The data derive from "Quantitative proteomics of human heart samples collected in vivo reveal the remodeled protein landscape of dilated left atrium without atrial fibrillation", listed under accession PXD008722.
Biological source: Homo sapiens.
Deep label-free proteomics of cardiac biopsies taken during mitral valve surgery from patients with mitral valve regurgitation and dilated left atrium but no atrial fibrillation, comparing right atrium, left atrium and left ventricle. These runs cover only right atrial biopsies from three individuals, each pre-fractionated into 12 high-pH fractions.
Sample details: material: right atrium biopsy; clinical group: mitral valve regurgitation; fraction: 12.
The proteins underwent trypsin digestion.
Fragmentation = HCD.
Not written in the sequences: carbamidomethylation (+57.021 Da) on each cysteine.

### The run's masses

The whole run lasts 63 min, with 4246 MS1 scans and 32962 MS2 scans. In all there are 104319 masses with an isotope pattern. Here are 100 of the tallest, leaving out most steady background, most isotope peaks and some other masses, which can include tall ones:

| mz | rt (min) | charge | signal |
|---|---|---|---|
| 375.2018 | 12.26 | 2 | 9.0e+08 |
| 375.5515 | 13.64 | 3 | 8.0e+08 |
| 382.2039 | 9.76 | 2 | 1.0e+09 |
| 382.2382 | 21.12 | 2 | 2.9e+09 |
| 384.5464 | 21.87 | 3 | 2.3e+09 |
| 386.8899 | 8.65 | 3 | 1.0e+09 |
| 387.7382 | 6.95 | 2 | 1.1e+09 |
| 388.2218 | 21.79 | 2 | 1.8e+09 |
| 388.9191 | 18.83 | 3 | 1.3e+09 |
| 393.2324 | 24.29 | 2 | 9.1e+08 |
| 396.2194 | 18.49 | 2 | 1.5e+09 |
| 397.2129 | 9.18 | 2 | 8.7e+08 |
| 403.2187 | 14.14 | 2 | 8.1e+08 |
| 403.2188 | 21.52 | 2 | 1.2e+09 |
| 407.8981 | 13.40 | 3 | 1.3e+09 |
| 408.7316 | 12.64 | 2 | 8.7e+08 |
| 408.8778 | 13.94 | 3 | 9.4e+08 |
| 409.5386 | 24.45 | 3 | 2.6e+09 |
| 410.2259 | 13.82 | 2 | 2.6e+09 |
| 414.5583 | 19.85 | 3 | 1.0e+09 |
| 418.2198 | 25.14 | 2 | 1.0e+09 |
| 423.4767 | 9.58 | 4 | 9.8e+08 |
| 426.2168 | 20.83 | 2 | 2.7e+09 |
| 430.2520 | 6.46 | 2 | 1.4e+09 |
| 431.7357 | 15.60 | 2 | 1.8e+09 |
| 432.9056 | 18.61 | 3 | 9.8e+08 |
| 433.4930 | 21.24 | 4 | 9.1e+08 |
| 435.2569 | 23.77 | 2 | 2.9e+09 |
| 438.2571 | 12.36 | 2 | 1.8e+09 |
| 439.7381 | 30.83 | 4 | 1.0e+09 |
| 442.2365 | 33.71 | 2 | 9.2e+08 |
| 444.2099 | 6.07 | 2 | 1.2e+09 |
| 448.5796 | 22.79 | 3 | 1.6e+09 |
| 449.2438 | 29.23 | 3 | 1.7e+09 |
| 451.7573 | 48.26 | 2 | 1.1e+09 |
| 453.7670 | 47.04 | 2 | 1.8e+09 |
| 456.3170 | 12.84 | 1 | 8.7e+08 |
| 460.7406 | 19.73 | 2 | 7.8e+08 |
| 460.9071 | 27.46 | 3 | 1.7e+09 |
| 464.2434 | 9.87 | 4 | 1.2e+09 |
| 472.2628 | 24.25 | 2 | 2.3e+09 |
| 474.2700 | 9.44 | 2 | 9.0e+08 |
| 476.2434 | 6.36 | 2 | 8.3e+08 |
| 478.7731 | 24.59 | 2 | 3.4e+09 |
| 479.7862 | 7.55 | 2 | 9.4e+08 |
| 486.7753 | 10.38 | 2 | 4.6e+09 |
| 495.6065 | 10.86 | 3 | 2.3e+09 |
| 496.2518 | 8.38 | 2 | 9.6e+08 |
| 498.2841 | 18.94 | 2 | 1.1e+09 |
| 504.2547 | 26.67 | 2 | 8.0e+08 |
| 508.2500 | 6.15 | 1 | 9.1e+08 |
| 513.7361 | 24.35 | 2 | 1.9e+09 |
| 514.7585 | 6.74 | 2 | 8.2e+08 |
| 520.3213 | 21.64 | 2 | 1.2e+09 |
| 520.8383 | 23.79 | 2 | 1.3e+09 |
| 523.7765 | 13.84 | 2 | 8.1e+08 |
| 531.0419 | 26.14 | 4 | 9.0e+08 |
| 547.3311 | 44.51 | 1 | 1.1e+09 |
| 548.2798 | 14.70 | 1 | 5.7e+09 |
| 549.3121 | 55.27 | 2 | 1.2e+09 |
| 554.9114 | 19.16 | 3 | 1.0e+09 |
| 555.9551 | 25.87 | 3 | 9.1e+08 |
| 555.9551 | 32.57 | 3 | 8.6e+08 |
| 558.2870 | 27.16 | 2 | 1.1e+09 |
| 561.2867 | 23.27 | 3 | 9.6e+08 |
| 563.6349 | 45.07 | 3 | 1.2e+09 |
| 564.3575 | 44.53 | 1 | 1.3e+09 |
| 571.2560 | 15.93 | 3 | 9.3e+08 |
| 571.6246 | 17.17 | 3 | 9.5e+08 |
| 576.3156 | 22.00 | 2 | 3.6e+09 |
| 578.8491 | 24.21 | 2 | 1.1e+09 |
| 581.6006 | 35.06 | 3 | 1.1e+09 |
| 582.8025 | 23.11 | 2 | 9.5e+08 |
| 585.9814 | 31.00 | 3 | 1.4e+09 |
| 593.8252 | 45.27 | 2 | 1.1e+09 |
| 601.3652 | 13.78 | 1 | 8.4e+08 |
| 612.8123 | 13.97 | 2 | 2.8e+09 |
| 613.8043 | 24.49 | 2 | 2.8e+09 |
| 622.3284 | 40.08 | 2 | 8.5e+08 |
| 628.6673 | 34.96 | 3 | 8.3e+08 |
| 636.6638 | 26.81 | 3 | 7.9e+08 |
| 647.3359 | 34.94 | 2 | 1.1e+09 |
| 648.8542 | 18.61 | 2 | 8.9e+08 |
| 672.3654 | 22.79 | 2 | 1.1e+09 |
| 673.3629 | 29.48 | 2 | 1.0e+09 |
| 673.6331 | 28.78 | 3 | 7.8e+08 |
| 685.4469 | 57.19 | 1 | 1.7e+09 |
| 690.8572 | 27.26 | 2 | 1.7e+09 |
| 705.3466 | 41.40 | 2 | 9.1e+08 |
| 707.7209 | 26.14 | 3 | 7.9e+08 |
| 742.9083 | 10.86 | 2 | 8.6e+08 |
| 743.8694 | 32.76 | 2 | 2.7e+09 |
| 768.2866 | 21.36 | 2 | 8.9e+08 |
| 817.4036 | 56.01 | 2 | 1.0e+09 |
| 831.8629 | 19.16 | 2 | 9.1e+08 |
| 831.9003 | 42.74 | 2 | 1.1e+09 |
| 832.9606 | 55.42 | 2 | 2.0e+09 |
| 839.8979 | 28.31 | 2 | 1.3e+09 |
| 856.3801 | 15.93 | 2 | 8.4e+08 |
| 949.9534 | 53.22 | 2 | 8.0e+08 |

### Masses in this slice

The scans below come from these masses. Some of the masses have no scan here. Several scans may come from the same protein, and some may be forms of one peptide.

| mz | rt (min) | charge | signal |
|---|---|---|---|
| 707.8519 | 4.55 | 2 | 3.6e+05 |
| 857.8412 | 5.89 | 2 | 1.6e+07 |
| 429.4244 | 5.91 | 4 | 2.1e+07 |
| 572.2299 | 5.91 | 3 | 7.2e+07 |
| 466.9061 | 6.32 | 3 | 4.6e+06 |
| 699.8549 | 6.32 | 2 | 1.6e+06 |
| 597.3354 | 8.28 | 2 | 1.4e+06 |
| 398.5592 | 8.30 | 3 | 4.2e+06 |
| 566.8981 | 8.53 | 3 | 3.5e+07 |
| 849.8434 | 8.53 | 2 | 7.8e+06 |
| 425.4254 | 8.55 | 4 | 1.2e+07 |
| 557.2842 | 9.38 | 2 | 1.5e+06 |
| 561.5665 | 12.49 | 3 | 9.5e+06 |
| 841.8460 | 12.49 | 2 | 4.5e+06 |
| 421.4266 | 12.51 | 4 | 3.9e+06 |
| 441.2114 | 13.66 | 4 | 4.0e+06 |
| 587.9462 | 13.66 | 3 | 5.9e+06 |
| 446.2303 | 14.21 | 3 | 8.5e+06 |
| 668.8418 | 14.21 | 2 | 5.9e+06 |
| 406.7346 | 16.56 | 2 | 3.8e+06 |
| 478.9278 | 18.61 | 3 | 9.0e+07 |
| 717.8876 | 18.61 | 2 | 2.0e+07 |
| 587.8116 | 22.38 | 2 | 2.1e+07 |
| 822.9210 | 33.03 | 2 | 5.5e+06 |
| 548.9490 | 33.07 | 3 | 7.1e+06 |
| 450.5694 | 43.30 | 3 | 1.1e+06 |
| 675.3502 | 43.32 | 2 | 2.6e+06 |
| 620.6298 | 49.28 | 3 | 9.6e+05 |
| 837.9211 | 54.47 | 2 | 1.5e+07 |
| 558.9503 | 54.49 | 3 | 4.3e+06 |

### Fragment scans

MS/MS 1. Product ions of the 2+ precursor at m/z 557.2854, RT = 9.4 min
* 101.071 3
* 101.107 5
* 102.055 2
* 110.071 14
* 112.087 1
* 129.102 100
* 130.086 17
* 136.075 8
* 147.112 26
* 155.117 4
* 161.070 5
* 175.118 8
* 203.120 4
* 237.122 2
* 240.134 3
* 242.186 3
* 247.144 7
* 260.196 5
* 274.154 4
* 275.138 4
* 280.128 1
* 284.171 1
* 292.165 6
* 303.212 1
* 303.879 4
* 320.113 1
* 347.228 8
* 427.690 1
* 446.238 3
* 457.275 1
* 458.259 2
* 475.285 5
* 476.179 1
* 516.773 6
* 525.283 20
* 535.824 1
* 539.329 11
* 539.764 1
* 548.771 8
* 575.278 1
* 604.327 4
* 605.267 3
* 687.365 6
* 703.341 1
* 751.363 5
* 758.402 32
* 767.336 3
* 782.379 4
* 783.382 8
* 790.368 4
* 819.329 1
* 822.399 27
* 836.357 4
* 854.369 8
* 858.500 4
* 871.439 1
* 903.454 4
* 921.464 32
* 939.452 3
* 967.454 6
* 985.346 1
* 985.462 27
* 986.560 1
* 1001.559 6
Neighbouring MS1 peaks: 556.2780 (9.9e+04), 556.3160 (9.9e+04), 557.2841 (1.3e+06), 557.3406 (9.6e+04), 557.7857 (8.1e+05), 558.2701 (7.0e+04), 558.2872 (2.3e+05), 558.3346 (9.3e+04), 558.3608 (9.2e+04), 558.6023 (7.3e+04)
First choice: KYAM[Oxidation]EQSIK 0.99
Source protein: Poly(U)-binding-splicing factor PUF60 (PUF60, Q9UHX1)
Identified fragments: 101.071 [imm. Q]; 101.107 [a_1]; 102.055 [imm. E]; 129.102 [y_1-H2O]; 130.086 [y_1-NH3]; 136.075 [imm. Y]; 147.112 [y_1]; 242.186 [y_2-H2O]; 260.196 [y_2]; 274.154 [b_2-H2O]; 275.138 [b_2-NH3]; 292.165 [b_2]; 347.228 [y_3]; 427.690 [b_7++]; 446.238 [b_4-CH4SO]; 457.275 [y_4-H2O]; 458.259 [y_4-NH3]; 475.285 [y_4]; 476.179 [int AM[Oxidation]EQ]; 525.283 [precursor-CH4SO++]; 548.771 [precursor-NH3++]; 575.278 [b_5-CH4SO]; 604.327 [y_5]; 687.365 [y_6-CH4SO]; 703.341 [b_6-CH4SO]; 751.363 [y_6]; 758.402 [y_7-CH4SO]; 767.336 [b_6]; 790.368 [b_7-CH4SO]; 822.399 [y_7]; 836.357 [b_7-H2O]; 854.369 [b_7]; 903.454 [b_8-CH4SO]; 921.464 [y_8-CH4SO]; 939.452 [a_8]; 967.454 [b_8]; 985.462 [y_8]

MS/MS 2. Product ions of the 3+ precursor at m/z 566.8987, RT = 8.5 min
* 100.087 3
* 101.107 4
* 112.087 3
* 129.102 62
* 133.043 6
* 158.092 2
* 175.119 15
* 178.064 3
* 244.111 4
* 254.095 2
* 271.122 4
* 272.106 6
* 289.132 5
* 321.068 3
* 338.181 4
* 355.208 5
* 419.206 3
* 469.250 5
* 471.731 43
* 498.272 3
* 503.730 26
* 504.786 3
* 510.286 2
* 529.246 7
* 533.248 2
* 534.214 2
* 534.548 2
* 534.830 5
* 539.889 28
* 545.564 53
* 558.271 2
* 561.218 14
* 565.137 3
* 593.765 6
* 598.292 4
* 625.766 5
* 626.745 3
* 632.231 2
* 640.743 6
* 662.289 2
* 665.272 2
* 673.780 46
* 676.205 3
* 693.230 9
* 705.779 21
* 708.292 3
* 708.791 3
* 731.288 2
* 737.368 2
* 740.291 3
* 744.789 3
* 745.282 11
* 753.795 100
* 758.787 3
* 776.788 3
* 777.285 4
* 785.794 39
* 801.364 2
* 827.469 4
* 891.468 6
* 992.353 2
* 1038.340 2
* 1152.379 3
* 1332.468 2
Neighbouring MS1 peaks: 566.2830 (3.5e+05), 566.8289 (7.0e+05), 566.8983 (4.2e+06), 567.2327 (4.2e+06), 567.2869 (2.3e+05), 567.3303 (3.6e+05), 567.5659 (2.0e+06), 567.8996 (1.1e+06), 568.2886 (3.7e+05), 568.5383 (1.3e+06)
First choice: KCCEDGMRENPM[Oxidation]R 0.99
Source protein: Complement C3 (C3, P01024)
Identified fragments: 101.107 [a_1]; 112.087 [imm. R-NH3]; 133.043 [imm. C(cam)]; 158.092 [y_1-NH3]; 175.119 [y_1]; 271.122 [b_2-H2O]; 272.106 [b_2-NH3]; 289.132 [b_2]; 321.068 [int CC]; 355.208 [y_3-CH4SO]; 419.206 [y_3]; 469.250 [y_4-CH4SO]; 471.731 [y_8-CH4SO++]; 503.730 [y_8++]; 533.248 [y_4]; 545.564 [precursor-CH4SO+++]; 561.218 [precursor-NH3+++]; 565.137 [int CCED]; 593.765 [y_10-CH4SO++]; 598.292 [y_5-CH4SO]; 625.766 [y_10++]; 632.231 [b_10-NH3++]; 640.743 [b_10++]; 662.289 [y_5]; 673.780 [y_11-CH4SO++]; 676.205 [b_5-NH3]; 693.230 [b_5]; 705.779 [y_11++]; 753.795 [y_12-CH4SO++]; 776.788 [y_12-H2O++]; 777.285 [y_12-NH3++]; 785.794 [y_12++]; 801.364 [y_6-NH3]

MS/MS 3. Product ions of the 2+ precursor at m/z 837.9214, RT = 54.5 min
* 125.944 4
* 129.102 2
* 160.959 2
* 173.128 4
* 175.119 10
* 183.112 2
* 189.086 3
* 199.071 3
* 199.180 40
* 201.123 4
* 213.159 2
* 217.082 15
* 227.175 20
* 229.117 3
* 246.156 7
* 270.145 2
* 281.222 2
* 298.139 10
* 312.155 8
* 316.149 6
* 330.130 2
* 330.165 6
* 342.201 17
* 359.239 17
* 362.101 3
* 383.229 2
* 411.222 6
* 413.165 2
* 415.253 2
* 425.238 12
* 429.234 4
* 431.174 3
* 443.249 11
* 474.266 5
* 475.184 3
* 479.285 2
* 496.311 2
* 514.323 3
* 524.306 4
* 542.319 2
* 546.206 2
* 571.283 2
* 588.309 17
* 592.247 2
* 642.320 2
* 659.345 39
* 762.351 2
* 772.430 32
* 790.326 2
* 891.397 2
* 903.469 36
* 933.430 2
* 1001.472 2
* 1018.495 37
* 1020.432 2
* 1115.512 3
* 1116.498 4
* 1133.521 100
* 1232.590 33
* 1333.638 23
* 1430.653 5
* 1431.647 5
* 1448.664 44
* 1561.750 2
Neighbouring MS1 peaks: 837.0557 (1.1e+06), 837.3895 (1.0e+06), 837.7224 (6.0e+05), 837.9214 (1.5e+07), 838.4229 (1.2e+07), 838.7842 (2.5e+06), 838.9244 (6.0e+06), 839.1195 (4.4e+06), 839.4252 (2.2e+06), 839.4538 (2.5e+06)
First choice: LLDTVDDMLANDIAR 0.99
Source protein: EH domain-containing protein 1 (EHD1, Q9H4M9)
Identified fragments: 173.128 [int TV-CO]; 175.119 [y_1]; 183.112 [int TV-H2O]; 189.086 [int DT-CO]; 199.071 [int DT-H2O]; 199.180 [a_2]; 201.123 [int TV]; 217.082 [int DT]; 227.175 [b_2]; 229.117 [int LD]; 246.156 [y_2]; 298.139 [int DTV-H2O]; 312.155 [int LDT-H2O]; 316.149 [int DTV]; 330.130 [int VDD]; 330.165 [int LDT]; 342.201 [b_3]; 359.239 [y_3]; 362.101 [int DDM]; 415.253 [a_4]; 425.238 [b_4-H2O]; 429.234 [int LDTV]; 431.174 [int DTVD]; 443.249 [b_4]; 474.266 [y_4]; 475.184 [int DDML]; 514.323 [a_5]; 524.306 [b_5-H2O]; 542.319 [b_5]; 571.283 [y_5-NH3]; 588.309 [y_5]; 642.320 [y_6-NH3]; 659.345 [y_6]; 772.430 [y_7]; 903.469 [y_8]; 1001.472 [y_9-NH3]; 1018.495 [y_9]; 1115.512 [y_10-H2O]; 1116.498 [y_10-NH3]; 1133.521 [y_10]; 1232.590 [y_11]; 1333.638 [y_12]; 1430.653 [y_13-H2O]; 1431.647 [y_13-NH3]; 1448.664 [y_13]; 1561.750 [y_14]
Probably co-isolated: KMESDLTQLQSEVEEAVQECR (3+, m/z 837.05): 592.247 [y_4]; 762.351 [y_6]; 891.397 [y_7]; 933.430 [b_8]; 1020.432 [y_8]

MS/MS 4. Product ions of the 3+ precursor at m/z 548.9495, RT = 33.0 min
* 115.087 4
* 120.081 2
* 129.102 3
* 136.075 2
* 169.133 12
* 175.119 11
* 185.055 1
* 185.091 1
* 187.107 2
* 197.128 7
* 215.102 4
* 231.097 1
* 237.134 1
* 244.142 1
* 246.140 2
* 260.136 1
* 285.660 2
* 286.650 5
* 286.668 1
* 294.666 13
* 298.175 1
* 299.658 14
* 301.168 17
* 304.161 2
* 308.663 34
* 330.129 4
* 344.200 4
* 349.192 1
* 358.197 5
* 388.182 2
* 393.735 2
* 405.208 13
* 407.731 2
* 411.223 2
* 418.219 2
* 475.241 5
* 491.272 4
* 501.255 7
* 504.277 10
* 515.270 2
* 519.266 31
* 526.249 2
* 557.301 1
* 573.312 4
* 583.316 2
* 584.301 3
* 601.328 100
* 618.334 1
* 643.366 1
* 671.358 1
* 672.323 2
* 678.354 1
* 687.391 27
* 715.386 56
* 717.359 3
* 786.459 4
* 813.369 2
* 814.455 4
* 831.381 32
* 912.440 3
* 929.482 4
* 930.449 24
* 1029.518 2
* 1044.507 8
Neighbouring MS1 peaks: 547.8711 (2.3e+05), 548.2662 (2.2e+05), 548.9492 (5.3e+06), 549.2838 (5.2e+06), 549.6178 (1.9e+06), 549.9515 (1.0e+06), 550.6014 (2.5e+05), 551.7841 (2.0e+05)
First choice: GRGFTPVVDDPVTER 0.99
Source protein: Nebulette (NEBL, O76041)
Identified fragments: 120.081 [imm. F]; 169.133 [int PV-CO]; 175.119 [y_1]; 187.107 [int VD-CO]; 197.128 [int PV]; 215.102 [int VD]; 231.097 [int TE]; 260.136 [b_5++]; 298.175 [int TPV]; 299.658 [b_6-H2O++]; 301.168 [y_5++]; 304.161 [y_2]; 308.663 [b_6++]; 330.129 [int VDD]; 349.192 [b_7-H2O++]; 358.197 [b_7++]; 388.182 [y_3-NH3]; 405.208 [y_3]; 407.731 [b_8++]; 411.223 [int PVVD]; 418.219 [b_4]; 491.272 [a_5]; 501.255 [b_5-H2O]; 504.277 [y_4]; 519.266 [b_5]; 526.249 [int PVVDD]; 583.316 [y_5-H2O]; 584.301 [y_5-NH3]; 601.328 [y_5]; 687.391 [a_7]; 715.386 [b_7]; 786.459 [a_8]; 813.369 [y_7-H2O]; 814.455 [b_8]; 831.381 [y_7]; 929.482 [b_9]; 930.449 [y_8]; 1029.518 [y_9]; 1044.507 [b_10]

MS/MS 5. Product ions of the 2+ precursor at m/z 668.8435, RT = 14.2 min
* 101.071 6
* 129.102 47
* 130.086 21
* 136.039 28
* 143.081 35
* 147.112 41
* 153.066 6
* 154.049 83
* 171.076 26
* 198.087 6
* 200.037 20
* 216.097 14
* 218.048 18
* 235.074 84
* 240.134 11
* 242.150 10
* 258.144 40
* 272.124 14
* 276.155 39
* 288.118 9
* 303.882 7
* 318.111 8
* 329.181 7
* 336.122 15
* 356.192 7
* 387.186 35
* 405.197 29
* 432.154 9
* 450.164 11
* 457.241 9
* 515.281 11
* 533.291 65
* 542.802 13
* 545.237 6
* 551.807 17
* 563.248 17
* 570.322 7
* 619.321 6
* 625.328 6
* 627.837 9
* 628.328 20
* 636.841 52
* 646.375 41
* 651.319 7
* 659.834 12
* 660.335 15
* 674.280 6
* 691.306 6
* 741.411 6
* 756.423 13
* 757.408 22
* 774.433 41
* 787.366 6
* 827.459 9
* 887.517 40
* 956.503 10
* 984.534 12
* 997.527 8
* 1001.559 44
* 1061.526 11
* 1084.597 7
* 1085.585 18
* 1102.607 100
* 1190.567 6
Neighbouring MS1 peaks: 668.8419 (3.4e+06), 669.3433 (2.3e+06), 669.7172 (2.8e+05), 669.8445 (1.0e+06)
First choice: SM[Oxidation]TNLQIKEEK 0.99
Source protein: ATP-dependent RNA helicase DDX19A (DDX19A, Q9NUU7)
Identified fragments: 101.071 [imm. Q]; 129.102 [y_1-H2O]; 130.086 [y_1-NH3]; 147.112 [y_1]; 171.076 [b_2-CH4SO]; 198.087 [int TN-H2O]; 216.097 [int TN]; 235.074 [b_2]; 242.150 [int LQ]; 258.144 [y_2-H2O]; 272.124 [b_3-CH4SO]; 276.155 [y_2]; 318.111 [b_3-H2O]; 329.181 [int TNL]; 336.122 [b_3]; 356.192 [int NLQ]; 387.186 [y_3-H2O]; 405.197 [y_3]; 432.154 [b_4-H2O]; 450.164 [b_4]; 457.241 [int TNLQ]; 515.281 [y_4-H2O]; 533.291 [y_4]; 542.802 [y_9-H2O++]; 545.237 [b_5-H2O]; 551.807 [y_9++]; 563.248 [b_5]; 625.328 [y_10++]; 636.841 [precursor-CH4SO++]; 646.375 [y_5]; 659.834 [precursor-H2O++]; 660.335 [precursor-H2O++ iso1]; 674.280 [b_6-NH3]; 691.306 [b_6]; 756.423 [y_6-H2O]; 757.408 [y_6-NH3]; 774.433 [y_6]; 787.366 [b_7-NH3]; 887.517 [y_7]; 984.534 [y_8-NH3]; 997.527 [b_9-CH4SO]; 1001.559 [y_8]; 1061.526 [b_9]; 1084.597 [y_9-H2O]; 1085.585 [y_9-NH3]; 1102.607 [y_9]; 1190.567 [b_10]

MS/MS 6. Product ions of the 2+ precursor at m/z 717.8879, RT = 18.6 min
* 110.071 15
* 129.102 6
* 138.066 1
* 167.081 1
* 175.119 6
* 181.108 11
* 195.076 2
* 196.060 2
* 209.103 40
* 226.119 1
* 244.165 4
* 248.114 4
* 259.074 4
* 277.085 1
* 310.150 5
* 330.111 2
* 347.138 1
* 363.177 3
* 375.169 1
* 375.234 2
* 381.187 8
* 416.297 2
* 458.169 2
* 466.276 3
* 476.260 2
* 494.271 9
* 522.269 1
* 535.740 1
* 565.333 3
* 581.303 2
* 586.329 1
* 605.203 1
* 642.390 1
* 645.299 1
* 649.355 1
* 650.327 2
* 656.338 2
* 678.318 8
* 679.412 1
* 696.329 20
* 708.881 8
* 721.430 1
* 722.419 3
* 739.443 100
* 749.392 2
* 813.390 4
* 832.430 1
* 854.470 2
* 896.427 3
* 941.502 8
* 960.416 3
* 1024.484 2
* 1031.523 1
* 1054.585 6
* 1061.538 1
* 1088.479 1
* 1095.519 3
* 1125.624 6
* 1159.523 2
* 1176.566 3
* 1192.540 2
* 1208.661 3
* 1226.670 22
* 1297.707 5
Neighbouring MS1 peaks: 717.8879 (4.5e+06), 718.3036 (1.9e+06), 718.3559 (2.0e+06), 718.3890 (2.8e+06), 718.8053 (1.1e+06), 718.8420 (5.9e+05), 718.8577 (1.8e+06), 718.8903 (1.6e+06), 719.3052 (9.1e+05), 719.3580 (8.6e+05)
First choice: HATAISDPPELKR 0.99
Source protein: Nebulette (NEBL, O76041)
Identified fragments: 110.071 [imm. H]; 175.119 [y_1]; 181.108 [a_2]; 209.103 [b_2]; 310.150 [b_3]; 363.177 [b_4-H2O]; 381.187 [b_4]; 416.297 [y_3]; 466.276 [a_5]; 476.260 [b_5-H2O]; 494.271 [b_5]; 565.333 [int PPELK]; 581.303 [b_6]; 642.390 [y_5]; 649.355 [y_12++]; 678.318 [b_7-H2O]; 696.329 [b_7]; 708.881 [precursor-H2O++]; 721.430 [y_6-H2O]; 722.419 [y_6-NH3]; 739.443 [y_6]; 854.470 [y_7]; 941.502 [y_8]; 1054.585 [y_9]; 1125.624 [y_10]; 1208.661 [y_11-H2O]; 1226.670 [y_11]; 1297.707 [y_12]

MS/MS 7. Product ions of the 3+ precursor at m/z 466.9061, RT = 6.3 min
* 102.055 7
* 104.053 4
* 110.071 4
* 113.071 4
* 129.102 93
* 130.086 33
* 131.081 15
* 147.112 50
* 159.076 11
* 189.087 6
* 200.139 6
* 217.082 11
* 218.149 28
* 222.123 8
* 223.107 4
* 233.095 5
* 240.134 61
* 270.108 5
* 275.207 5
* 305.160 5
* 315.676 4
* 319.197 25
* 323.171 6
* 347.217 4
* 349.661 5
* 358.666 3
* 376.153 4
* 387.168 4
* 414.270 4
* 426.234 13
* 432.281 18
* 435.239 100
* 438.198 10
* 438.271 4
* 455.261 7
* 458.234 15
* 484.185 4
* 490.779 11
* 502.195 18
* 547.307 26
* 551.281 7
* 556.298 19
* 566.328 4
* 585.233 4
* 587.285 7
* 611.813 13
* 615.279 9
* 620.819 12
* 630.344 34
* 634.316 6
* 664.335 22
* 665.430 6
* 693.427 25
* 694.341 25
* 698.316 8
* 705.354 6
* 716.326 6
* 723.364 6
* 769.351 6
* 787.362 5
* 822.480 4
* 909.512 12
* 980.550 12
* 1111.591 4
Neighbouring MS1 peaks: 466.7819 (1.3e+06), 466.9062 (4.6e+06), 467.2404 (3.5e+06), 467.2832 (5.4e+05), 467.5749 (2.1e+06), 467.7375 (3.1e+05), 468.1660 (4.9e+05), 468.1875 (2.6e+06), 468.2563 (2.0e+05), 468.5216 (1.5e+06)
First choice: ASEMASQKQYKK 0.99
Source protein: Nebulette (NEBL, O76041)
Identified fragments: 102.055 [imm. E]; 104.053 [imm. M]; 129.102 [y_1-H2O]; 130.086 [y_1-NH3]; 131.081 [a_2]; 147.112 [y_1]; 159.076 [b_2]; 270.108 [b_3-H2O]; 275.207 [y_2]; 438.271 [y_3]; 455.261 [y_7++]; 490.779 [y_8++]; 556.298 [y_9++]; 566.328 [y_4]; 611.813 [y_10-H2O++]; 620.819 [y_10++]; 664.335 [y_11++]; 822.480 [y_6]; 909.512 [y_7]; 980.550 [y_8]; 1111.591 [y_9]

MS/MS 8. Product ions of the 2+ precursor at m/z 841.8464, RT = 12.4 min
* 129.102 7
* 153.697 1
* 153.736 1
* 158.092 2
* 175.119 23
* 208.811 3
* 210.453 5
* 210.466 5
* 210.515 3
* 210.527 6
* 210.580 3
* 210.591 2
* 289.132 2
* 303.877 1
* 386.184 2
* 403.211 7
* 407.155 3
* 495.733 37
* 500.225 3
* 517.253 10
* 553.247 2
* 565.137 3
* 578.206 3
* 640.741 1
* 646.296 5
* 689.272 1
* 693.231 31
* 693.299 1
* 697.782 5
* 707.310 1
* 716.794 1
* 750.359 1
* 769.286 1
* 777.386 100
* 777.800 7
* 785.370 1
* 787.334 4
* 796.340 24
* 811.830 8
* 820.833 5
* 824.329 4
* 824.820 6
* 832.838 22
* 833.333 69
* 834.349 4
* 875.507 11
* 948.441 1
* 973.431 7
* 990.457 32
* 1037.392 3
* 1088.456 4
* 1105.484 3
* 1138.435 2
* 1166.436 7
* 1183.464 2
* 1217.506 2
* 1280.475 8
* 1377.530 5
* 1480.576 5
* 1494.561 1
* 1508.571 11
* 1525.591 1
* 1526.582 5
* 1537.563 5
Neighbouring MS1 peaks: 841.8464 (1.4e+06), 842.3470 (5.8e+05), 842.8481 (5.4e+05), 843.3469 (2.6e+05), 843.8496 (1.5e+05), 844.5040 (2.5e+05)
Compared with scan 2, the neutral mass is about 16.00 Da lighter. Recurring here: that scan's b_2, b_5, b_10++ and y_1. Moved by the same mass, divided by the ion's charge: scan 2's y_3 to 403.211, y_4 to 517.253, y_5 to 646.296, y_8++ to 495.733, y_11++ to 697.782.
First choice: KCCEDGMRENPMR 0.99
Source protein: Complement C3 (C3, P01024)
Identified fragments: 158.092 [y_1-NH3]; 175.119 [y_1]; 289.132 [b_2]; 386.184 [y_3-NH3]; 403.211 [y_3]; 495.733 [y_8++]; 500.225 [y_4-NH3]; 517.253 [y_4]; 553.247 [y_9++]; 565.137 [int CCED]; 578.206 [b_4]; 640.741 [b_10++]; 646.296 [y_5]; 689.272 [b_11++]; 693.231 [b_5]; 697.782 [y_11++]; 769.286 [y_12-NH3++]; 777.800 [y_12++]; 785.370 [y_6-NH3]; 832.838 [precursor-H2O++]; 833.333 [precursor-NH3++]; 973.431 [y_8-NH3]; 990.457 [y_8]; 1037.392 [b_8]; 1088.456 [y_9-NH3]; 1105.484 [y_9]; 1138.435 [a_9]; 1166.436 [b_9]; 1217.506 [y_10-NH3]; 1280.475 [b_10]; 1377.530 [b_11]; 1480.576 [a_12]; 1508.571 [b_12]; 1537.563 [y_12-NH3]

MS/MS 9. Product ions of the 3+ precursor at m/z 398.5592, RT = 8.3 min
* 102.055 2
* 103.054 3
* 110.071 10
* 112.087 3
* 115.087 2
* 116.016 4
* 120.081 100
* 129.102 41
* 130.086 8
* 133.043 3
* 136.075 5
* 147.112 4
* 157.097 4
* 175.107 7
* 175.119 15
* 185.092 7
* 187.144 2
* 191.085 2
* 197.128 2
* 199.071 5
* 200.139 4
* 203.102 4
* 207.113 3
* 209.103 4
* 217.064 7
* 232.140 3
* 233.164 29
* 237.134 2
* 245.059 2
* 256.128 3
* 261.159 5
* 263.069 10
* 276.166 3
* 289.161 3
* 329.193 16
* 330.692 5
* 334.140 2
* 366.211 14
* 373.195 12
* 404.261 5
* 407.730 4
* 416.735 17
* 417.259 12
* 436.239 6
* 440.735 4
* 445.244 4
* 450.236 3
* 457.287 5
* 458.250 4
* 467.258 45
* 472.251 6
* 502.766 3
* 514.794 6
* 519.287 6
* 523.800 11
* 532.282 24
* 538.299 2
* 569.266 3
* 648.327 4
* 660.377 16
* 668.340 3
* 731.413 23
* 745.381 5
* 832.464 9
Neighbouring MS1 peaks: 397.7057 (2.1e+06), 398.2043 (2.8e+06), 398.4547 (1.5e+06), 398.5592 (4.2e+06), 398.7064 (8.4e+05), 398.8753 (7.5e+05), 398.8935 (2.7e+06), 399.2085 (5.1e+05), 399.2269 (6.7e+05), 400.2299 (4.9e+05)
First choice: FLTTAKDKNR 0.99
Source protein: Complement C3 (C3, P01024)
Identified fragments: 112.087 [imm. R-NH3]; 120.081 [imm. F]; 175.107 [int TT-CO]; 175.119 [y_1]; 185.092 [int TT-H2O]; 200.139 [int AK]; 203.102 [int TT]; 233.164 [a_2]; 261.159 [b_2]; 289.161 [y_2]; 330.692 [y_5++]; 366.211 [y_6++]; 407.730 [y_7-H2O++]; 416.735 [y_7++]; 417.259 [y_3]; 445.244 [b_4-H2O]; 458.250 [y_8-H2O++]; 467.258 [y_8++]; 514.794 [y_9-H2O++]; 523.800 [y_9++]; 532.282 [y_4]; 660.377 [y_5]; 731.413 [y_6]; 832.464 [y_7]

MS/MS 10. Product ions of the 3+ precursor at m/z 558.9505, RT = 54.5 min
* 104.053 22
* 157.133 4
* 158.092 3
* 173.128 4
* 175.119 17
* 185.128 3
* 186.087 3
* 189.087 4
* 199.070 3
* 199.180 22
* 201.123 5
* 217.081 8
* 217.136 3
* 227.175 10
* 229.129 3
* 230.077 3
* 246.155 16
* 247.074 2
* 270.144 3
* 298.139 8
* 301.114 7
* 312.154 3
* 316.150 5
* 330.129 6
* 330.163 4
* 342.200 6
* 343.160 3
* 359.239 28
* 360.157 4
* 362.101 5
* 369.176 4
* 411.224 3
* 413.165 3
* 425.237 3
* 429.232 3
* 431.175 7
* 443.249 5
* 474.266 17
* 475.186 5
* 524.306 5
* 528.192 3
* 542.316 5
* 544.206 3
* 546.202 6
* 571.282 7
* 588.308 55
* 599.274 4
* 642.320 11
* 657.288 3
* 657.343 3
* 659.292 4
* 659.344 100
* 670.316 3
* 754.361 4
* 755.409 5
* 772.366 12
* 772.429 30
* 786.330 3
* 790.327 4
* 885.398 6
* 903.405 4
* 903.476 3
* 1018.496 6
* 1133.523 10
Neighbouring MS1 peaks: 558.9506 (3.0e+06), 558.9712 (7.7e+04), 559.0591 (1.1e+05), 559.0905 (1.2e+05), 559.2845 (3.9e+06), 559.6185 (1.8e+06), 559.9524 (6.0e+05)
The same neutral mass as scan 3, in a different charge state and at about the same time. Recurring here: scan 3's y_3, y_4, y_5, y_6, y_7, y_8, y_9 and y_10.
First choice: LLDTVDDMLANDIAR 0.99
Source protein: EH domain-containing protein 1 (EHD1, Q9H4M9)
Identified fragments: 104.053 [imm. M]; 157.133 [int LA-CO]; 158.092 [y_1-NH3]; 173.128 [int TV-CO]; 175.119 [y_1]; 185.128 [int LA]; 186.087 [int AN]; 189.087 [int DT-CO]; 199.070 [int DT-H2O]; 199.180 [a_2]; 201.123 [int TV]; 217.081 [int DT]; 227.175 [b_2]; 229.129 [y_2-NH3]; 230.077 [int ND]; 246.155 [y_2]; 247.074 [int DM]; 298.139 [int DTV-H2O]; 301.114 [int AND]; 312.154 [int LDT-H2O]; 316.150 [int DTV]; 330.129 [int VDD]; 330.163 [int LDT]; 342.200 [b_3]; 343.160 [int NDI]; 359.239 [y_3]; 360.157 [int DML]; 362.101 [int DDM]; 425.237 [b_4-H2O]; 429.232 [int LDTV]; 431.175 [int DTVD]; 443.249 [b_4]; 474.266 [y_4]; 475.186 [int DDML]; 524.306 [b_5-H2O]; 542.316 [b_5]; 571.282 [y_5-NH3]; 588.308 [y_5]; 642.320 [y_6-NH3]; 657.343 [b_6]; 659.344 [y_6]; 754.361 [b_7-H2O]; 755.409 [y_7-NH3]; 772.366 [b_7]; 772.429 [y_7]; 885.398 [b_8-H2O]; 903.405 [b_8]; 903.476 [y_8]; 1018.496 [y_9]; 1133.523 [y_10]

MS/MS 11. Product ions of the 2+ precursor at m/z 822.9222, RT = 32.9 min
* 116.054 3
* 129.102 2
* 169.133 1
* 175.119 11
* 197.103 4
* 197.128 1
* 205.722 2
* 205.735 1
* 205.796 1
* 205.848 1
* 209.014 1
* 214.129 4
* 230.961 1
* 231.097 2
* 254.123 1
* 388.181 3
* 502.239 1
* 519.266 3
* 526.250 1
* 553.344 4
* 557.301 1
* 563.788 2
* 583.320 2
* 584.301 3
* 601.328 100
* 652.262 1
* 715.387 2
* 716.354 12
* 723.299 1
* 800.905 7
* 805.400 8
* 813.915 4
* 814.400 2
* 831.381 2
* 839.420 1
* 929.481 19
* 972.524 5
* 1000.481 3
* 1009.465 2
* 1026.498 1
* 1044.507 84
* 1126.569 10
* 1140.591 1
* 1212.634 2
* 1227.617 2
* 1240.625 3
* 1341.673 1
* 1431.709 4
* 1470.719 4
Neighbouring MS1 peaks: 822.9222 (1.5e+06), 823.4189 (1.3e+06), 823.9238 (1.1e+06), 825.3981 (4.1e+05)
Same neutral mass as scan 4, in a different charge state and at about the same time. The peaks in common include that scan's b_5, b_7, b_9, b_10, y_1, y_5 and y_7.
First choice: GRGFTPVVDDPVTER 0.99
Source protein: Nebulette (NEBL, O76041)
Identified fragments: 169.133 [int PV-CO]; 175.119 [y_1]; 197.103 [b_2-NH3]; 197.128 [int PV]; 214.129 [b_2]; 231.097 [int TE]; 254.123 [b_3-NH3]; 388.181 [y_3-NH3]; 502.239 [b_5-NH3]; 519.266 [b_5]; 526.250 [int PVVDD]; 563.788 [y_10++]; 583.320 [y_5-H2O]; 584.301 [y_5-NH3]; 601.328 [y_5]; 715.387 [b_7]; 716.354 [y_6]; 813.915 [precursor-H2O++]; 814.400 [precursor-NH3++]; 831.381 [y_7]; 929.481 [b_9]; 1026.498 [b_10-H2O]; 1044.507 [b_10]; 1126.569 [y_10]; 1212.634 [a_12]; 1227.617 [y_11]; 1240.625 [b_12]; 1341.673 [b_13]; 1431.709 [y_13]; 1470.719 [b_14]

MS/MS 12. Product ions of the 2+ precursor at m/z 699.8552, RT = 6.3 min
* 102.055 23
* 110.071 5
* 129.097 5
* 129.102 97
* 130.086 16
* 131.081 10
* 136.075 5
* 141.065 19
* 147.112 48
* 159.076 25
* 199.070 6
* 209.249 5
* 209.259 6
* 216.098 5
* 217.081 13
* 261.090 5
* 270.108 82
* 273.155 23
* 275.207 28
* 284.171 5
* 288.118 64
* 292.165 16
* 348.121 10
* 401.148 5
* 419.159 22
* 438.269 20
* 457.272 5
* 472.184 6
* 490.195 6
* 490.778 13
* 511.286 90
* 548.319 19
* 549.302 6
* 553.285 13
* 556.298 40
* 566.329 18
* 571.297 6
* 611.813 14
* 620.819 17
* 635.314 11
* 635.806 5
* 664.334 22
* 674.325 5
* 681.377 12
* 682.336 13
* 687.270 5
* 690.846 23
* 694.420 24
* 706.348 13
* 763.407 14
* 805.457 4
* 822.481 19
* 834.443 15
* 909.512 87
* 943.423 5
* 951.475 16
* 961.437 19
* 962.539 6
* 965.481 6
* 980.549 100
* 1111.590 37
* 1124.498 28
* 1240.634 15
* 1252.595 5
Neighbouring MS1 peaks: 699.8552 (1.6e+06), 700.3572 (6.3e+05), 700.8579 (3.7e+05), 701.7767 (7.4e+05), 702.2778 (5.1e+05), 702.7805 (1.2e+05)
The same neutral mass as scan 7, at another charge and at about the same time. Shared peaks include scan 7's y_6, y_7, y_8, y_8++, y_9, y_9++, y_10++ and y_11++.
First choice: ASEMASQKQYKK 0.99
Source protein: Nebulette (NEBL, O76041)
Identified fragments: 102.055 [imm. E]; 129.102 [y_1-H2O]; 130.086 [y_1-NH3]; 131.081 [a_2]; 136.075 [imm. Y]; 141.065 [b_2-H2O]; 147.112 [y_1]; 159.076 [b_2]; 199.070 [int SE-H2O]; 216.098 [int SQ]; 217.081 [int SE]; 261.090 [int EM]; 270.108 [b_3-H2O]; 275.207 [y_2]; 288.118 [b_3]; 292.165 [int YK]; 348.121 [int SEM]; 401.148 [b_4-H2O]; 419.159 [b_4]; 438.269 [y_3]; 472.184 [b_5-H2O]; 490.195 [b_5]; 490.778 [y_8++]; 548.319 [y_4-H2O]; 549.302 [y_4-NH3]; 556.298 [y_9++]; 566.329 [y_4]; 611.813 [y_10-H2O++]; 620.819 [y_10++]; 664.334 [y_11++]; 687.270 [b_7-H2O]; 690.846 [precursor-H2O++]; 694.420 [y_5]; 805.457 [y_6-NH3]; 822.481 [y_6]; 909.512 [y_7]; 943.423 [b_9-H2O]; 961.437 [b_9]; 962.539 [y_8-H2O]; 980.549 [y_8]; 1111.590 [y_9]; 1124.498 [b_10]; 1240.634 [y_10]; 1252.595 [b_11]

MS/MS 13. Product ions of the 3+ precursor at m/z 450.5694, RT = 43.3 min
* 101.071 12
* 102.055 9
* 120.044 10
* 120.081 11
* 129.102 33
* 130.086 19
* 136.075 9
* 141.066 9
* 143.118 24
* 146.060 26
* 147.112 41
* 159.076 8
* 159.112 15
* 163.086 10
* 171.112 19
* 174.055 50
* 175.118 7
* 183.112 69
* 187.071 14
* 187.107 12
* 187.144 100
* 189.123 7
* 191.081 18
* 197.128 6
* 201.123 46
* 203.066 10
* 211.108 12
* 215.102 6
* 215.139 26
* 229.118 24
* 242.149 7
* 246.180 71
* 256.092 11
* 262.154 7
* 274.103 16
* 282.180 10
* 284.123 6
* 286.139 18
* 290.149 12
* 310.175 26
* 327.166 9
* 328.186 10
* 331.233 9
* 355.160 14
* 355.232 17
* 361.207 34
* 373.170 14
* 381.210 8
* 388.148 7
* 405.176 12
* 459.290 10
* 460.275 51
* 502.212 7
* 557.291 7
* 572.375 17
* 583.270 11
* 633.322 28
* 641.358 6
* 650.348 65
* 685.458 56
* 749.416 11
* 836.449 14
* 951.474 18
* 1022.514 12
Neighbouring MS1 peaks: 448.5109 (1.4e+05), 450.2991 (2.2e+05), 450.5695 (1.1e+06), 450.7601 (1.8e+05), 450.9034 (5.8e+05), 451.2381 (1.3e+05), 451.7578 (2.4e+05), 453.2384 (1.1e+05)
First choice: EVVADSVW[Trp->Kynurenin]VDVK 0.90
Source protein: Complement C3 (C3, P01024)
Identified fragments: 102.055 [a_1]; 129.102 [y_1-H2O]; 130.086 [y_1-NH3]; 147.112 [y_1]; 201.123 [a_2]; 211.108 [b_2-H2O]; 229.118 [b_2]; 246.180 [y_2]; 256.092 [int ADS-H2O]; 274.103 [int ADS]; 286.139 [int VAD]; 310.175 [b_3-H2O]; 328.186 [b_3]; 361.207 [y_3]; 373.170 [int VADS]; 381.210 [b_4-H2O]; 405.176 [int W[Trp->Kynurenin]VD]; 460.275 [y_4]; 583.270 [b_6-H2O]; 633.322 [y_5-NH3]; 650.348 [y_5]; 749.416 [y_6]; 836.449 [y_7]; 951.474 [y_8]; 1022.514 [y_9]

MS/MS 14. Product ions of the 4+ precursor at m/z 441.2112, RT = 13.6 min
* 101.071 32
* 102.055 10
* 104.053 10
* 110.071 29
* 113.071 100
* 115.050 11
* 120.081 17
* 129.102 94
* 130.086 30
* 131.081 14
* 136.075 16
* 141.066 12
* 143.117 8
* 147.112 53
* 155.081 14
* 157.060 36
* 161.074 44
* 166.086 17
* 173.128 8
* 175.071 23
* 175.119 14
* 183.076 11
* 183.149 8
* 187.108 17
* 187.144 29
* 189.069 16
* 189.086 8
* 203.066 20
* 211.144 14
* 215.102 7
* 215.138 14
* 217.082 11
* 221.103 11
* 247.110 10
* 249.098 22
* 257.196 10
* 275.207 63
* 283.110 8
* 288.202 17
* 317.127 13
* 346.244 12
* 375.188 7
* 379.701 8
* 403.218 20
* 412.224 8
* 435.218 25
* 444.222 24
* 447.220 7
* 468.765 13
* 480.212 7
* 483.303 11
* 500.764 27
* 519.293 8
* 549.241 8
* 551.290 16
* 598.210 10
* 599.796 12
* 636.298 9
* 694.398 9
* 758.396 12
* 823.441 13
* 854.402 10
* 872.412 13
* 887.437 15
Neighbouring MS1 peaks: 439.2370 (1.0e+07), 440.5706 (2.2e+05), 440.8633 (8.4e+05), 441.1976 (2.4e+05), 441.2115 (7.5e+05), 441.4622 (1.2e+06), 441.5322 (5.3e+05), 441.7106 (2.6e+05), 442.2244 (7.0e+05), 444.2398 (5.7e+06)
First choice: GMQAGTDTLEM[Oxidation]QHAKK 0.99
Source protein: Nebulette (NEBL, O76041)
Identified fragments: 101.071 [imm. Q]; 102.055 [imm. E]; 104.053 [imm. M]; 110.071 [imm. H]; 129.102 [y_1-H2O]; 130.086 [y_1-NH3]; 147.112 [y_1]; 161.074 [a_2]; 189.069 [b_2]; 257.196 [y_2-H2O]; 275.207 [y_2]; 317.127 [b_3]; 346.244 [y_3]; 379.701 [y_6++]; 412.224 [y_7-CH4SO++]; 435.218 [y_7-H2O++]; 444.222 [y_7++]; 468.765 [y_8-CH4SO++]; 483.303 [y_4]; 500.764 [y_8++]; 551.290 [y_9++]; 599.796 [y_10-H2O++]; 694.398 [y_6-CH4SO]; 758.396 [y_6]; 823.441 [y_7-CH4SO]; 887.437 [y_7]

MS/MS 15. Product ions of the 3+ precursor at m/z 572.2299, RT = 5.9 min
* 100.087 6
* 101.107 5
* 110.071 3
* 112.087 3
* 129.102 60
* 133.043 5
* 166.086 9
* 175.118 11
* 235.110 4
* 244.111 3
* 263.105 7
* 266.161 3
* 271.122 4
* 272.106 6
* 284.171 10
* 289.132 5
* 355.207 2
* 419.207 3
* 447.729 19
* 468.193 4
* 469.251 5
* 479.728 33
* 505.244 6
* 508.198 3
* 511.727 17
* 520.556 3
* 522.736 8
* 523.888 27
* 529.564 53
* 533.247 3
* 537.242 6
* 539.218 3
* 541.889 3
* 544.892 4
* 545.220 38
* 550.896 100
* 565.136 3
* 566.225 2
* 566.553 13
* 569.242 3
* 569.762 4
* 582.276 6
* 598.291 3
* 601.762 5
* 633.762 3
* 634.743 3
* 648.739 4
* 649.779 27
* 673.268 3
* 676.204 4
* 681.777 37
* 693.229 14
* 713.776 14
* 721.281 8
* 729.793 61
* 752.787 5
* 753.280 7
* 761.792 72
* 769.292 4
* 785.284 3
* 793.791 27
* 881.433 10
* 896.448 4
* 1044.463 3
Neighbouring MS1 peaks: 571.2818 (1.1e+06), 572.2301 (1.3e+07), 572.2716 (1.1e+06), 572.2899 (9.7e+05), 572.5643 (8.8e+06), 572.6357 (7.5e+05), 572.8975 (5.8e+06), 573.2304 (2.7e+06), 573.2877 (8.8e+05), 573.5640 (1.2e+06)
Against scan 2, the neutral mass is about 15.99 Da heavier. Shared peaks include that scan's b_2, b_5, y_1, y_3 and y_4. Shifted by that mass, divided by the ion's charge: scan 2's b_10++ to 648.739, y_8++ to 511.727, y_10++ to 633.762, y_11++ to 713.776, y_12++ to 793.791.
First choice: KCCEDGM[Oxidation]RENPM[Oxidation]R 0.99
Source protein: Complement C3 (C3, P01024)
Identified fragments: 101.107 [a_1]; 112.087 [imm. R-NH3]; 133.043 [imm. C(cam)]; 175.118 [y_1]; 271.122 [b_2-H2O]; 272.106 [b_2-NH3]; 289.132 [b_2]; 355.207 [y_3-CH4SO]; 419.207 [y_3]; 469.251 [y_4-CH4SO]; 479.728 [y_8-CH4SO++]; 511.727 [y_8++]; 533.247 [y_4]; 537.242 [y_9-CH4SO++]; 550.896 [precursor-CH4SO+++]; 565.136 [int CCED]; 566.225 [precursor-H2O+++]; 566.553 [precursor-NH3+++]; 569.242 [y_9++]; 598.291 [y_5-CH4SO]; 601.762 [y_10-CH4SO++]; 633.762 [y_10++]; 648.739 [b_10++]; 676.204 [b_5-NH3]; 681.777 [y_11-CH4SO++]; 693.229 [b_5]; 713.776 [y_11++]; 761.792 [y_12-CH4SO++]; 785.284 [y_12-NH3++]; 793.791 [y_12++]

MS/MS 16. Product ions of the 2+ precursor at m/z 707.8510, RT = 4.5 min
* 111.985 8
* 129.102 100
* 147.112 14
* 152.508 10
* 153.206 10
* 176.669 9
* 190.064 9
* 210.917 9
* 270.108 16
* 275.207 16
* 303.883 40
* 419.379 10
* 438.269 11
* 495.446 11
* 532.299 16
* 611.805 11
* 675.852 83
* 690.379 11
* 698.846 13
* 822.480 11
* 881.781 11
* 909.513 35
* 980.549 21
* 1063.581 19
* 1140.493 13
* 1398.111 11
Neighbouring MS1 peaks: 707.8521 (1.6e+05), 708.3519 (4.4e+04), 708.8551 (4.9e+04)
Relative to scan 7, this peptide measures about 15.99 Da heavier. Recurring here: that scan's y_1, y_2, y_3, y_6, y_7 and y_8.
First choice: ASEM[Oxidation]ASQKQYKK 0.99
Source protein: Nebulette (NEBL, O76041)
Identified fragments: 129.102 [y_1-H2O]; 147.112 [y_1]; 270.108 [b_3-H2O]; 275.207 [y_2]; 438.269 [y_3]; 675.852 [precursor-CH4SO++]; 698.846 [precursor-H2O++]; 822.480 [y_6]; 909.513 [y_7]; 980.549 [y_8]; 1063.581 [y_9-CH4SO]; 1140.493 [b_10]

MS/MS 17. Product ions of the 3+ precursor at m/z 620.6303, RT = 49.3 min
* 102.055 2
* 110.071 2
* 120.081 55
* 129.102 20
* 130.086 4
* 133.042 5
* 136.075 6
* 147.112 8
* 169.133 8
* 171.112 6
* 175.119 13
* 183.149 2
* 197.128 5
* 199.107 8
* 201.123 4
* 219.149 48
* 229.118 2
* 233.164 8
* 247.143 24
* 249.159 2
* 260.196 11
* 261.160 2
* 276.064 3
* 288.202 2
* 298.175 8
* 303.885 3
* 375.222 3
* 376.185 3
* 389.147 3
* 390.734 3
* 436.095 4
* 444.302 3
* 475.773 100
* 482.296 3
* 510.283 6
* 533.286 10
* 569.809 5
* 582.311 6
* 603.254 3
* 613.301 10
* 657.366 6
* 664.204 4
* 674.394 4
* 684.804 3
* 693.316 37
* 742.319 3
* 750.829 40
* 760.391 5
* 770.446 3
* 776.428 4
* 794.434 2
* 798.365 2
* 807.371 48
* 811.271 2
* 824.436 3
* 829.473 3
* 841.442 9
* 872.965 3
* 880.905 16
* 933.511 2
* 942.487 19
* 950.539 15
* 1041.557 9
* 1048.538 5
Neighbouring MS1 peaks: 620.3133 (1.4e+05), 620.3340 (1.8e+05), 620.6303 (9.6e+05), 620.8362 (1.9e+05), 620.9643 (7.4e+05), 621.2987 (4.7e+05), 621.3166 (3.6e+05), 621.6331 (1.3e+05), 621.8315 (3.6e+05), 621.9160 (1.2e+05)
First choice: VFLDCCN[Deamidated]YITELRR 0.99
Source protein: Complement C3 (C3, P01024)
Identified fragments: 102.055 [imm. E]; 120.081 [imm. F]; 133.042 [imm. C(cam)]; 136.075 [imm. Y]; 175.119 [y_1]; 201.123 [int LD-CO]; 219.149 [a_2]; 229.118 [int LD]; 233.164 [int FL-CO]; 247.143 [b_2]; 261.160 [int FL]; 276.064 [int DC]; 376.185 [int FLD]; 389.147 [int LDC]; 436.095 [int DCC]; 444.302 [y_3]; 475.773 [y_7++]; 533.286 [y_8++]; 613.301 [y_9++]; 657.366 [y_5-NH3]; 674.394 [y_5]; 684.804 [y_10-NH3++]; 693.316 [y_10++]; 742.319 [y_11-NH3++]; 750.829 [y_11++]; 770.446 [y_6-NH3]; 798.365 [y_12-H2O++]; 807.371 [y_12++]; 880.905 [y_13++]; 933.511 [y_7-NH3]; 950.539 [y_7]; 1048.538 [y_8-NH3]

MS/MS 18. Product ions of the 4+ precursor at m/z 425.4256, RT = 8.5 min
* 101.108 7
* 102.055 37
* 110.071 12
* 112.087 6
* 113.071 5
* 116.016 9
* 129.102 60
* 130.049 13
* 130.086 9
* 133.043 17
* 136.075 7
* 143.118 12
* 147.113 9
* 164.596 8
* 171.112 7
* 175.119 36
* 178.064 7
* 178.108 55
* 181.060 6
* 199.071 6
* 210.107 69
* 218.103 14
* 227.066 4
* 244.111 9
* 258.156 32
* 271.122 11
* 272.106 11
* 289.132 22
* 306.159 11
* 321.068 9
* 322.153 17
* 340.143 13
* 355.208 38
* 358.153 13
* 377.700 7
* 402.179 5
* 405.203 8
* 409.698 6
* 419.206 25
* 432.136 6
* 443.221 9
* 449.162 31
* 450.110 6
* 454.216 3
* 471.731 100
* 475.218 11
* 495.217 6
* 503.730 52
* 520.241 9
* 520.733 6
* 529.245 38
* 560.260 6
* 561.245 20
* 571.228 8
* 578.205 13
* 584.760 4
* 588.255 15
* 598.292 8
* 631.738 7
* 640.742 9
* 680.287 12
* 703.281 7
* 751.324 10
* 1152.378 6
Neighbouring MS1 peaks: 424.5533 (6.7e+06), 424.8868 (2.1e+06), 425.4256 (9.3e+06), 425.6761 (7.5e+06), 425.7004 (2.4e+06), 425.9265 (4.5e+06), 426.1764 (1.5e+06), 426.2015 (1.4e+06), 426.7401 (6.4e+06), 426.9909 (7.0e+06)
Same neutral mass as scan 2, in a different charge state and at about the same time. Recurring here: scan 2's b_2, b_10++, y_1, y_3 and y_8++.
First choice: KCCEDGMRENPM[Oxidation]R 0.99
Source protein: Complement C3 (C3, P01024)
Identified fragments: 101.108 [a_1]; 102.055 [imm. E]; 112.087 [imm. R-NH3]; 133.043 [imm. C(cam)]; 175.119 [y_1]; 178.108 [y_3-CH4SO++]; 210.107 [y_3++]; 258.156 [y_2-CH4SO]; 271.122 [b_2-H2O]; 272.106 [b_2-NH3]; 289.132 [b_2]; 322.153 [y_2]; 355.208 [y_3-CH4SO]; 377.700 [y_6-CH4SO++]; 402.179 [y_3-NH3]; 409.698 [y_6++]; 419.206 [y_3]; 432.136 [b_3-NH3]; 443.221 [y_7-CH4SO++]; 449.162 [b_3]; 450.110 [int CCE]; 471.731 [y_8-CH4SO++]; 475.218 [y_7++]; 495.217 [y_8-NH3++]; 503.730 [y_8++]; 529.245 [y_9-CH4SO++]; 561.245 [y_9++]; 578.205 [b_4]; 598.292 [y_5-CH4SO]; 631.738 [b_10-H2O++]; 640.742 [b_10++]

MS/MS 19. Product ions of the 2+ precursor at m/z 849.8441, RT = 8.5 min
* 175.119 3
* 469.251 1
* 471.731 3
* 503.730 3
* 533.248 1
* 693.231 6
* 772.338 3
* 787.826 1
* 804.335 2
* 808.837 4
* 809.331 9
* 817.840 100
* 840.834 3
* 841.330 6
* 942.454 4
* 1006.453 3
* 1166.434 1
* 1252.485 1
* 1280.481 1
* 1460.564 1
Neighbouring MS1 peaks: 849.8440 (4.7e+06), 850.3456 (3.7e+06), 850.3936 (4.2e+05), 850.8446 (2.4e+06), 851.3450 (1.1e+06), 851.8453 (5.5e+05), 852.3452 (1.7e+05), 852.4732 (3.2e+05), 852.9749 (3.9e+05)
The same neutral mass as scan 2, at another charge and at about the same time. The peaks in common include that scan's b_5, y_1, y_4 and y_8++.
First choice: KCCEDGMRENPM[Oxidation]R 0.90
Source protein: Complement C3 (C3, P01024)
Identified fragments: 175.119 [y_1]; 469.251 [y_4-CH4SO]; 471.731 [y_8-CH4SO++]; 503.730 [y_8++]; 533.248 [y_4]; 693.231 [b_5]; 817.840 [precursor-CH4SO++]; 840.834 [precursor-H2O++]; 841.330 [precursor-NH3++]; 942.454 [y_8-CH4SO]; 1006.453 [y_8]; 1166.434 [b_9]; 1252.485 [a_10]; 1280.481 [b_10]; 1460.564 [b_12-CH4SO]

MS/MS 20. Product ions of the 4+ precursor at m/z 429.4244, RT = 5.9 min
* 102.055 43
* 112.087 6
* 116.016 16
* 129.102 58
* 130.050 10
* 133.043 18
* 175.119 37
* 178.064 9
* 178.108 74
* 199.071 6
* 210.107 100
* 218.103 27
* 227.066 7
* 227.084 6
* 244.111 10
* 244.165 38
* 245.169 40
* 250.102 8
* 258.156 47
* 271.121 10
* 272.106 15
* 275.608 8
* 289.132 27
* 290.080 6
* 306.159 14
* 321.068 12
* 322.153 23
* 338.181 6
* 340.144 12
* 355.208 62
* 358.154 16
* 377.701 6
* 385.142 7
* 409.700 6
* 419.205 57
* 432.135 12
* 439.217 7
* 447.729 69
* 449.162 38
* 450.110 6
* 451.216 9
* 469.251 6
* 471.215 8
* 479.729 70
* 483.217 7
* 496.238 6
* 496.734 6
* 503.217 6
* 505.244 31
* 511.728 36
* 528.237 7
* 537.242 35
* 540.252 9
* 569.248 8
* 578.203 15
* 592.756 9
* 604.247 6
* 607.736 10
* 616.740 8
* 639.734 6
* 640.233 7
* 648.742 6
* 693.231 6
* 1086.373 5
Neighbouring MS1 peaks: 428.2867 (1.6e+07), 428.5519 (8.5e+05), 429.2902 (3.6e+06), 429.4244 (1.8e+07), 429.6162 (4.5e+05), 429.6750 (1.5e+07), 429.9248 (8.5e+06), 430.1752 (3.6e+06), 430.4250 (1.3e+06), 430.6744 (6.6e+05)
The same neutral mass as scan 15, in a different charge state and at about the same time. The peaks in common include that scan's b_2, b_5, b_10++, y_1, y_3 and y_8++.
First choice: KCCEDGM[Oxidation]RENPM[Oxidation]R 0.99
Source protein: Complement C3 (C3, P01024)
Identified fragments: 102.055 [imm. E]; 112.087 [imm. R-NH3]; 133.043 [imm. C(cam)]; 175.119 [y_1]; 178.108 [y_3-CH4SO++]; 210.107 [y_3++]; 258.156 [y_2-CH4SO]; 271.121 [b_2-H2O]; 272.106 [b_2-NH3]; 289.132 [b_2]; 322.153 [y_2]; 355.208 [y_3-CH4SO]; 377.701 [y_6-CH4SO++]; 409.700 [y_6++]; 419.205 [y_3]; 432.135 [b_3-NH3]; 449.162 [b_3]; 450.110 [int CCE]; 451.216 [y_7-CH4SO++]; 469.251 [y_4-CH4SO]; 479.729 [y_8-CH4SO++]; 483.217 [y_7++]; 503.217 [y_8-NH3++]; 511.728 [y_8++]; 578.203 [b_4]; 639.734 [b_10-H2O++]; 640.233 [b_10-NH3++]; 648.742 [b_10++]; 693.231 [b_5]

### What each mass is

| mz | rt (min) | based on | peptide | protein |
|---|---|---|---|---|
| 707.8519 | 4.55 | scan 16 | ASEM[Oxidation]ASQKQYKK | NEBL |
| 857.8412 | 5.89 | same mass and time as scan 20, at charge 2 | KCCEDGM[Oxidation]RENPM[Oxidation]R | C3 |
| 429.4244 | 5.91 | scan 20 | KCCEDGM[Oxidation]RENPM[Oxidation]R | C3 |
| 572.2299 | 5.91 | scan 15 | KCCEDGM[Oxidation]RENPM[Oxidation]R | C3 |
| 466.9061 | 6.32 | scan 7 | ASEMASQKQYKK | NEBL |
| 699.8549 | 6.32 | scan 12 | ASEMASQKQYKK | NEBL |
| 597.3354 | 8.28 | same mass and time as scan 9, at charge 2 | FLTTAKDKNR | C3 |
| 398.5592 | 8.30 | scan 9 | FLTTAKDKNR | C3 |
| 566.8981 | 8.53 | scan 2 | KCCEDGMRENPM[Oxidation]R | C3 |
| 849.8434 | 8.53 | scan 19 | KCCEDGMRENPM[Oxidation]R | C3 |
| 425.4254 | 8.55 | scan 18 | KCCEDGMRENPM[Oxidation]R | C3 |
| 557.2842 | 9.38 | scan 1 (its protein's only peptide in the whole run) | KYAM[Oxidation]EQSIK | PUF60 (rests on one peptide) |
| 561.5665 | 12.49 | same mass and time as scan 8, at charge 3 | KCCEDGMRENPMR | C3 |
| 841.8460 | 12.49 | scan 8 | KCCEDGMRENPMR | C3 |
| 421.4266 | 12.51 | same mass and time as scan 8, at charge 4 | KCCEDGMRENPMR | C3 |
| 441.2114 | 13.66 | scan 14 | GMQAGTDTLEM[Oxidation]QHAKK | NEBL |
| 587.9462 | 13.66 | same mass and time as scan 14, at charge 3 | GMQAGTDTLEM[Oxidation]QHAKK | NEBL |
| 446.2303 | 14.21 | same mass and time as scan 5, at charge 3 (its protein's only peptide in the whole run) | SM[Oxidation]TNLQIKEEK | DDX19A (rests on one peptide) |
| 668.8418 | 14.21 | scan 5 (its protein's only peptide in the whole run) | SM[Oxidation]TNLQIKEEK | DDX19A (rests on one peptide) |
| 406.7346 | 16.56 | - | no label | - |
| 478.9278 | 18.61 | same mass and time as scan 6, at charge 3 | HATAISDPPELKR | NEBL |
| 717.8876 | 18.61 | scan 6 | HATAISDPPELKR | NEBL |
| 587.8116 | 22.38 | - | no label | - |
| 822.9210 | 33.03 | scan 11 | GRGFTPVVDDPVTER | NEBL |
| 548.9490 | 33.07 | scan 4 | GRGFTPVVDDPVTER | NEBL |
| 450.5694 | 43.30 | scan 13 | EVVADSVW[Trp->Kynurenin]VDVK | C3 |
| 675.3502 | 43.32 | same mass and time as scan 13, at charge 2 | EVVADSVW[Trp->Kynurenin]VDVK | C3 |
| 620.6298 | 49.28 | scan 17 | VFLDCCN[Deamidated]YITELRR | C3 |
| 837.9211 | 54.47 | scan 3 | LLDTVDDMLANDIAR | EHD1 |
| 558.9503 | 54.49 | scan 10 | LLDTVDDMLANDIAR | EHD1 |

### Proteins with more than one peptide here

- Scans 2, 8, 9, 13, 15, 17, 18, 19 and 20: 4 peptides of Complement C3 (C3, P01024). These scans cover residues 545-556, 692-704, 723-736 and 1210-1219 of its 1663 residues.
- Scans 4, 6, 7, 11, 12, 14 and 16: 4 peptides of Nebulette (NEBL, O76041). These scans cover residues 461-476, 514-525, 632-644 and 794-808 of its 1014 residues.